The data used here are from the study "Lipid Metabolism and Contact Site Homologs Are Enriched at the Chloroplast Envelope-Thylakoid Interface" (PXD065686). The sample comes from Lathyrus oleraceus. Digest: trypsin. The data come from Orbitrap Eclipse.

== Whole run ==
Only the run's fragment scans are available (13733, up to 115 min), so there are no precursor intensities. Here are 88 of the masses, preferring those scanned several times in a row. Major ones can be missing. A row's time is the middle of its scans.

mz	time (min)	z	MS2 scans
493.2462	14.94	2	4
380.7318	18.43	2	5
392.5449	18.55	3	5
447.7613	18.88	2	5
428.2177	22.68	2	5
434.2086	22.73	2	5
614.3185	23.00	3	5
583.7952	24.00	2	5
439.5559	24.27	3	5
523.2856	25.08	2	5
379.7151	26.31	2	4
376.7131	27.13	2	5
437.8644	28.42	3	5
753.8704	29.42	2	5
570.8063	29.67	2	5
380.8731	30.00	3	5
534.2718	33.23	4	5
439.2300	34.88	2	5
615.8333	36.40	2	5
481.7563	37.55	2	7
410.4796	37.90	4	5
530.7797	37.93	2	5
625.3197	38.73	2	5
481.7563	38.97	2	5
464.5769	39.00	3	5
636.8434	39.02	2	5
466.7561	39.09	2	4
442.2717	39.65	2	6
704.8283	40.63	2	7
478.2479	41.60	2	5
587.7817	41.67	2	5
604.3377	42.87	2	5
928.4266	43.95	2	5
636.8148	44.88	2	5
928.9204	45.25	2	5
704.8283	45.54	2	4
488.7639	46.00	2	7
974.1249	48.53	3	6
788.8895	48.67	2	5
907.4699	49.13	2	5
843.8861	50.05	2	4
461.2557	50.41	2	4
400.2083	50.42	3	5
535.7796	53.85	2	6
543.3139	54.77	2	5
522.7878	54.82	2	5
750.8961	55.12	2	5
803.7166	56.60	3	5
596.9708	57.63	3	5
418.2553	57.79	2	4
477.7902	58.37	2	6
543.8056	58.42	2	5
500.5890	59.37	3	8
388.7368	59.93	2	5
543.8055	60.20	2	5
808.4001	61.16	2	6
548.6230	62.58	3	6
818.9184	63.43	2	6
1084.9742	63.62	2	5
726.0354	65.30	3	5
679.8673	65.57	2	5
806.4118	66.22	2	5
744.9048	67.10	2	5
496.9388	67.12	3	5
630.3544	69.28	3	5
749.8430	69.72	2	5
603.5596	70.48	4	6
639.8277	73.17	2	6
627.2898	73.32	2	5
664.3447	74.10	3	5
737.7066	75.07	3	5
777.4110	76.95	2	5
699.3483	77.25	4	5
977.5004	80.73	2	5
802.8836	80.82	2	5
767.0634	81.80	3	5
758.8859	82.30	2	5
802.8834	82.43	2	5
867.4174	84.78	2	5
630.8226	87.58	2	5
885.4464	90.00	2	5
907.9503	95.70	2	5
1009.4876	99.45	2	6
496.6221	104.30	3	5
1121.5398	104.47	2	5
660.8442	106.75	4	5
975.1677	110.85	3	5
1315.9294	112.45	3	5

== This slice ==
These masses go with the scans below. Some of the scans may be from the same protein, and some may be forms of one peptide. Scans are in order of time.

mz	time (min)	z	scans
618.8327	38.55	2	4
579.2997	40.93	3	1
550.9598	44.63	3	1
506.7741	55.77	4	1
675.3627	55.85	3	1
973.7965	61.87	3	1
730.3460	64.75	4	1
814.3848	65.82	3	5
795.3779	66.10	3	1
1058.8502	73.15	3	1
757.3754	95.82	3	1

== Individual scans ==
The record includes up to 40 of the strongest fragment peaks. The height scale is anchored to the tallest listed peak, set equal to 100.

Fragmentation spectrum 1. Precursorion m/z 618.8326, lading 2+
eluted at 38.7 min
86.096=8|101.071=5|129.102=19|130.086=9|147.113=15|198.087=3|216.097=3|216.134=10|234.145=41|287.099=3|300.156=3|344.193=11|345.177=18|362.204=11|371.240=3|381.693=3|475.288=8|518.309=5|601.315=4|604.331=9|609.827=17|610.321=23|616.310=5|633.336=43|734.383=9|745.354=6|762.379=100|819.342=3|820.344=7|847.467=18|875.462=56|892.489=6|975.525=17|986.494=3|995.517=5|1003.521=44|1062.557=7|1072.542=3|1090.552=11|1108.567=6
Fragment annotation:
147.113 → y1
234.145 → y2
362.204 → y3
475.288 → y4
604.331 → y5
371.240 → b3
518.309 → b4
633.336 → b5
762.379 → b6
381.693 → b6++
875.462 → b7
1003.521 → b8
1090.552 → b9
129.102 → y1-H2O
130.086 → y1-NH3
216.134 → y2-H2O
344.193 → y3-H2O
345.177 → y3-NH3
1062.557 → y9-H2O
616.310 → b5-NH3
745.354 → b6-NH3
986.494 → b8-NH3
1072.542 → b9-H2O
734.383 → a6
847.467 → a7
975.525 → a8
609.827 → precursor-H2O++
610.321 → precursor-NH3++
198.087 → int. QS-H2O
216.097 → int. QS
86.096 → immonium L/I
101.071 → immonium Q
Candidate: RLTFDEIQSK
Certainty: 0.99

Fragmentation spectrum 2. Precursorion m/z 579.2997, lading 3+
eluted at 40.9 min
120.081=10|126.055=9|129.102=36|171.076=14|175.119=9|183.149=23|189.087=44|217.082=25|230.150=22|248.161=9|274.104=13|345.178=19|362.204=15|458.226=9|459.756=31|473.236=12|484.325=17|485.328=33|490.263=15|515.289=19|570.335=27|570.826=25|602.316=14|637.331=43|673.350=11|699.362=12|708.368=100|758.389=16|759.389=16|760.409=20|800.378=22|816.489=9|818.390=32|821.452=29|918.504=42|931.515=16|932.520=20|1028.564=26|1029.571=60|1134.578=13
Fragment annotation:
248.161 → y2
362.204 → y3
490.263 → y4
637.331 → y5
708.368 → y6
821.452 → y7
918.504 → y8
459.756 → y8++
1134.578 → y10
760.409 → y14++
217.082 → b2
274.104 → b3
602.316 → b6
818.390 → b8
458.226 → b9++
129.102 → y1-H2O
230.150 → y2-H2O
345.178 → y3-NH3
473.236 → y4-NH3
800.378 → b8-H2O
189.087 → a2
120.081 → immonium F
Candidate: SEGVTKN[Deamidated]TPLAFQNTK
Certainty: 0.95

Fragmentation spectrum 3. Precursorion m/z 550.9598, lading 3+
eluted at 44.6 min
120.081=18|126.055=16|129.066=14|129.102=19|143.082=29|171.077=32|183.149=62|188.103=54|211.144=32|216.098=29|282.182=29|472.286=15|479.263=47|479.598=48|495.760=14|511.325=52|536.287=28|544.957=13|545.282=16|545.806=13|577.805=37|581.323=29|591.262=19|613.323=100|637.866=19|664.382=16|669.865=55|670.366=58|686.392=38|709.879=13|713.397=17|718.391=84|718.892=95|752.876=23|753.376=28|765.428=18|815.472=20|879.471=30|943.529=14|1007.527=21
Fragment annotation:
536.287 → y4
664.382 → y5
765.428 → y6
879.471 → y7
1007.527 → y8
577.805 → y9++
613.323 → y10++
669.865 → y11++
718.391 → y12++
216.098 → b2
472.286 → y4-CH4SO
815.472 → y7-CH4SO
943.529 → y8-CH4SO
495.760 → y8-NH3++
545.806 → y9-CH4SO++
581.323 → y10-CH4SO++
637.866 → y11-CH4SO++
686.392 → y12-CH4SO++
709.879 → y12-NH3++
479.263 → b5-H2O
188.103 → a2
544.957 → precursor-H2O+++
545.282 → precursor-NH3+++
183.149 → int. PL-CO
211.144 → int. PL
282.182 → int. PLA
120.081 → immonium F
670.366 → y11++ M+1
718.892 → y12++ M+1
Candidate: NTPLAFQNTKLM[Oxidation]TR
Certainty: 0.99

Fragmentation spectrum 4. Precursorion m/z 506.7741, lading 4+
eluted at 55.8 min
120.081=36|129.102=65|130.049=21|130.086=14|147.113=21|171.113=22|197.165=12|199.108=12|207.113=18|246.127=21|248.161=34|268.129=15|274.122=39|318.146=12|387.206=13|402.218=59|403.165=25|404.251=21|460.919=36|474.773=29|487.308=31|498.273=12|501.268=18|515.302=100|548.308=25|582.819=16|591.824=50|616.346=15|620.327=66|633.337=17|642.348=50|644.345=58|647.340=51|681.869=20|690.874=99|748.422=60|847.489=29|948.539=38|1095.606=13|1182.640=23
Fragment annotation:
147.113 → y1
248.161 → y2
404.251 → y4
620.327 → y6
748.422 → y7
847.489 → y8
948.539 → y9
474.773 → y9++
1095.606 → y10
548.308 → y10++
1182.640 → y11
591.824 → y11++
642.348 → y12++
690.874 → y13++
460.919 → y13+++
402.218 → b3
515.302 → b4
644.345 → b5
129.102 → y1-H2O
130.086 → y1-NH3
582.819 → y11-H2O++
633.337 → y12-H2O++
681.869 → y13-H2O++
498.273 → b4-NH3
487.308 → a4
616.346 → a5
171.113 → int. PT-CO
199.108 → int. PT
246.127 → int. LC[Carbamidomethyl]-CO
274.122 → int. LC[Carbamidomethyl]
387.206 → int. LC[Carbamidomethyl]L
403.165 → int. C[Carbamidomethyl]LE
120.081 → immonium F
Candidate: KLC[Carbamidomethyl]LEPTSFTVKSEGVTK
Certainty: 0.99

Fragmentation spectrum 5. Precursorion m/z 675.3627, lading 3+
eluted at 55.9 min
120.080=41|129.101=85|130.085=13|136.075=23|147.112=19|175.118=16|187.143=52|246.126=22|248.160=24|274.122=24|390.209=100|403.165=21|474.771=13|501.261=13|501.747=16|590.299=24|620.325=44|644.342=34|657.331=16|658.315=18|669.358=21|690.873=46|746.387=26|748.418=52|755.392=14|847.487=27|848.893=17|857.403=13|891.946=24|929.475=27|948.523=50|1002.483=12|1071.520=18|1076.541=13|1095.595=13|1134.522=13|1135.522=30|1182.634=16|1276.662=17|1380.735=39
Same neutral mass as scan 4, in a different charge state and at about the same time. Shared peaks include that scan's y2, y6, y7, y8, y9++, y10, y11 and y13++.
Fragment annotation:
147.112 → y1
248.160 → y2
620.325 → y6
748.418 → y7
847.487 → y8
474.771 → y9++
1095.595 → y10
1182.634 → y11
1380.735 → y13
690.873 → y13++
755.392 → y14++
891.946 → y16++
644.342 → b5
929.475 → b8
1076.541 → b9
1276.662 → b11
129.101 → y1-H2O
130.085 → y1-NH3
669.358 → precursor-H2O+++
246.126 → int. LC[Carbamidomethyl]-CO
274.122 → int. LC[Carbamidomethyl]
403.165 → int. C[Carbamidomethyl]LE
120.080 → immonium F
Candidate: KLC[Carbamidomethyl]LEPTSFTVKSEGVTK
Certainty: 0.99

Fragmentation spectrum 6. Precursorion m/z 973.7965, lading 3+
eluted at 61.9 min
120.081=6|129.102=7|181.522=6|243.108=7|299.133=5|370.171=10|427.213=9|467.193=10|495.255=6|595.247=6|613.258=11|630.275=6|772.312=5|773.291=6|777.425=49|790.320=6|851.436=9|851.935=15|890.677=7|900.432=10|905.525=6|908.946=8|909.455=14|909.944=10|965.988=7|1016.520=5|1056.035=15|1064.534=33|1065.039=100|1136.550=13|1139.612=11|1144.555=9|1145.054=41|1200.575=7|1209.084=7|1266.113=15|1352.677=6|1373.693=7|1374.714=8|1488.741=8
Fragment annotation:
495.255 → y4
777.425 → y7
905.525 → y8
1139.612 → y10
1488.741 → y13
851.436 → y16++
908.946 → y17++
1064.534 → y20++
1144.555 → y21++
630.275 → b7
790.320 → b8
129.102 → y1-H2O
900.432 → y17-NH3++
1056.035 → y20-NH3++
299.133 → b4-H2O
370.171 → b5-H2O
613.258 → b7-NH3
772.312 → b8-H2O
773.291 → b8-NH3
243.108 → int. NQ
120.081 → immonium F
851.935 → y16++ M+1
909.455 → y17++ M+1
1065.039 → y20++ M+1
1145.054 → y21++ M+1
Candidate: GTGTANQC[Carbamidomethyl]PTIDGGVDSFSFKPGKYNAK selected as M+2
Certainty: 0.80

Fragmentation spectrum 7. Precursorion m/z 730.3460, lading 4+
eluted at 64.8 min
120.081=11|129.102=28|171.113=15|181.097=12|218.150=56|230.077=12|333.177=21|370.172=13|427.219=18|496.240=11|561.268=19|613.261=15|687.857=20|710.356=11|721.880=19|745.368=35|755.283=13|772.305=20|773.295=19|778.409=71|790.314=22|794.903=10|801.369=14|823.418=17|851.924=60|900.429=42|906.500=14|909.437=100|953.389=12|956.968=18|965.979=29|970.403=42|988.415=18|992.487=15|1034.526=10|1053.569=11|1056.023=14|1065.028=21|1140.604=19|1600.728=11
Fragment annotation:
218.150 → y2
333.177 → y3
496.240 → y4
778.409 → y7
906.500 → y8
1053.569 → y9
1140.604 → y10
687.857 → y12++
745.368 → y13++
794.903 → y14++
823.418 → y15++
851.924 → y16++
909.437 → y17++
965.979 → y18++
1065.028 → y20++
710.356 → y20+++
790.314 → b8
988.415 → b10
129.102 → y1-H2O
900.429 → y17-H2O++
956.968 → y18-H2O++
1056.023 → y20-H2O++
370.172 → b5-H2O
613.261 → b7-NH3
772.305 → b8-H2O
970.403 → b10-H2O
230.077 → int. DGG
427.219 → int. PTID
561.268 → int. PGKYN[Deamidated]
120.081 → immonium F
Candidate: GTGTANQC[Carbamidomethyl]PTIDGGVDSFSFKPGKYN[Deamidated]AK
Certainty: 0.99

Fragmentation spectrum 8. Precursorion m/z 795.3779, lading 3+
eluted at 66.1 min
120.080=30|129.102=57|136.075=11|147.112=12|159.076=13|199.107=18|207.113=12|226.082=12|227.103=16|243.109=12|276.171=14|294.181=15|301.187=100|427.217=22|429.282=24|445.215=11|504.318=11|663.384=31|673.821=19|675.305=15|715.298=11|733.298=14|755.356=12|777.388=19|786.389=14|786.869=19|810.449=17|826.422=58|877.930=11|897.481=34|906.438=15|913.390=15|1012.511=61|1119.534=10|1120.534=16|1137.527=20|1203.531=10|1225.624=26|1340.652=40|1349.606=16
Fragment annotation:
147.112 → y1
301.187 → y3
429.282 → y4
663.384 → y6
810.449 → y7
897.481 → y8
1012.511 → y9
1225.624 → y12
1340.652 → y13
826.422 → y16++
877.930 → y17++
159.076 → b2
733.298 → b8
129.102 → y1-H2O
913.390 → b10-H2O
199.107 → int. PT
243.109 → int. NQ
276.171 → int. FK
427.217 → int. PTID
120.080 → immonium F
Candidate: GTGTANQCPTIDGGVDSFSFKPGK
Certainty: 0.99

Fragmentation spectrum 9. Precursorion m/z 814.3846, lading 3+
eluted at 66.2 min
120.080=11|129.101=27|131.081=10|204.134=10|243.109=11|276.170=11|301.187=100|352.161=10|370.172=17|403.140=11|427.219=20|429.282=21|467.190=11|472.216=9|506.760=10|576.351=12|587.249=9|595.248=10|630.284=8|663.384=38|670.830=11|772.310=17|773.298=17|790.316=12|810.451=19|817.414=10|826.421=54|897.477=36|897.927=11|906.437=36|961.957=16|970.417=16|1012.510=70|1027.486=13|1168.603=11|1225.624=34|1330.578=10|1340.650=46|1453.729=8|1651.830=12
Compared with scan 8, this peptide measures about 57.02 Da heavier. Shared peaks include that scan's y4, y6, y7, y8, y9, y12, y13 and y16++. Shifted by that mass, divided by the ion's charge: scan 8's b8 to 790.316, y1 to 204.134 (y2 here), y17++ to 906.437.
Fragment annotation:
204.134 → y2
301.187 → y3
429.282 → y4
576.351 → y5
663.384 → y6
810.451 → y7
897.477 → y8
1012.510 → y9
506.760 → y9++
1168.603 → y11
1225.624 → y12
1340.650 → y13
670.830 → y13++
1453.729 → y14
1651.830 → y16
826.421 → y16++
906.437 → y17++
1027.486 → y19++
630.284 → b7
790.316 → b8
1330.578 → b14
129.101 → y1-H2O
817.414 → y16-H2O++
897.927 → y17-NH3++
961.957 → y18-NH3++
370.172 → b5-H2O
772.310 → b8-H2O
131.081 → a2
243.109 → int. NQ
276.170 → int. FK
403.140 → int. NQC[Carbamidomethyl]
427.219 → int. PTID
120.080 → immonium F
Candidate: GTGTANQC[Carbamidomethyl]PTIDGGVDSFSFKPGK
Certainty: 0.99

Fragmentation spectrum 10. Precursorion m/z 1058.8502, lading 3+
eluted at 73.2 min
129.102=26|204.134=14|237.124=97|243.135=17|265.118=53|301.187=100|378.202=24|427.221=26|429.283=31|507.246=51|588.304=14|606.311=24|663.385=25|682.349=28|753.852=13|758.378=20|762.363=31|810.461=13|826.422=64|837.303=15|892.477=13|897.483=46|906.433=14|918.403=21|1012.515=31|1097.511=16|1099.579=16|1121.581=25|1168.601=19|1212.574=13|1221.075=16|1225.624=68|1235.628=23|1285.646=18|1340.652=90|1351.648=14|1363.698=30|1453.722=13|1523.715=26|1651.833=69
Compared with scan 9, the neutral mass is about 733.40 Da heavier. The peaks in common include that scan's y9, y11, y12, y13, y14, y16, y16++ and y17++. Shifted by that mass: that scan's b7 to 1363.698 (b13 here), b8 to 1523.715 (b14 here).
Fragment annotation:
204.134 → y2
301.187 → y3
429.283 → y4
663.385 → y6
897.483 → y8
1012.515 → y9
1168.601 → y11
1225.624 → y12
1340.652 → y13
1453.722 → y14
1651.833 → y16
826.422 → y16++
906.433 → y17++
1221.075 → y24++
265.118 → b2
378.202 → b3
507.246 → b4
606.311 → b5
892.477 → b8
1121.581 → b11
1235.628 → b12
1363.698 → b13
682.349 → b13++
1523.715 → b14
762.363 → b14++
129.102 → y1-H2O
1212.574 → y24-NH3++
588.304 → b5-H2O
753.852 → b14-NH3++
237.124 → a2
243.135 → int. LE
427.221 → int. PTID
Candidate: TYLEVKGTGTANQC[Carbamidomethyl]PTIDGGVDSFSFKPGK
Certainty: 0.99

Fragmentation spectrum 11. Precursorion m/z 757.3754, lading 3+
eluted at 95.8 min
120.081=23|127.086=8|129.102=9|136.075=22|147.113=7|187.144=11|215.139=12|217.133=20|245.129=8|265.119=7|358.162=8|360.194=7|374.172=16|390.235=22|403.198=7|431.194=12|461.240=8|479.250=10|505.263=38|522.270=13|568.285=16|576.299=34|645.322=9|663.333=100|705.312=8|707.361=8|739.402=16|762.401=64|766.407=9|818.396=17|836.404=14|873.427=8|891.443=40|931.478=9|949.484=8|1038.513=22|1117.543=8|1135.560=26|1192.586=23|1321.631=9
Fragment annotation:
147.113 → y1
390.235 → y4
505.263 → y5
576.299 → y6
663.333 → y7
762.401 → y8
891.443 → y9
1038.513 → y10
568.285 → y11++
1192.586 → y12
1321.631 → y13
215.139 → b2
479.250 → b4
707.361 → b6
836.404 → b7
949.484 → b8
1135.560 → b10
129.102 → y1-H2O
645.322 → y7-H2O
873.427 → y9-H2O
360.194 → b3-H2O
461.240 → b4-H2O
818.396 → b7-H2O
931.478 → b8-H2O
1117.543 → b10-H2O
187.144 → a2
217.133 → int. PF-CO
245.129 → int. PF
265.119 → int. TY
358.162 → int. LDE
374.172 → int. PFE
431.194 → int. EGPF
120.081 → immonium F
136.075 → immonium Y
Candidate: LTYTLDEIEGPFEVSADGSVK
Certainty: 0.99

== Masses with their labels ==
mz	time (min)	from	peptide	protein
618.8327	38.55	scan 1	RLTFDEIQSK	PSBO
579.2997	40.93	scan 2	SEGVTKN[Deamidated]TPLAFQNTK	PSBO
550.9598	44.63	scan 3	NTPLAFQNTKLM[Oxidation]TR	PSBO
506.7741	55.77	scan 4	KLC[Carbamidomethyl]LEPTSFTVKSEGVTK	PSBO
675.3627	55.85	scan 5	KLC[Carbamidomethyl]LEPTSFTVKSEGVTK	PSBO
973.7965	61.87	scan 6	GTGTANQC[Carbamidomethyl]PTIDGGVDSFSFKPGKYNAK selected as M+2 (uncertain)	PSBO, if the peptide is right
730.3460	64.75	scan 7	GTGTANQC[Carbamidomethyl]PTIDGGVDSFSFKPGKYN[Deamidated]AK	PSBO
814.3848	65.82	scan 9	GTGTANQC[Carbamidomethyl]PTIDGGVDSFSFKPGK	PSBO
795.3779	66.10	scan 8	GTGTANQCPTIDGGVDSFSFKPGK	PSBO
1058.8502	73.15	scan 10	TYLEVKGTGTANQC[Carbamidomethyl]PTIDGGVDSFSFKPGK	PSBO
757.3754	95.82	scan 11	LTYTLDEIEGPFEVSADGSVK	PSBO

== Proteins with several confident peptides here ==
- Scans 1, 2, 3, 4, 5, 7, 8, 9, 10 and 11: 8 peptides of Oxygen-evolving enhancer protein 1, chloroplastic (PSBO, P14226). These scans cover residues 87-183 of its 329 residues. Scan 6 may belong here too.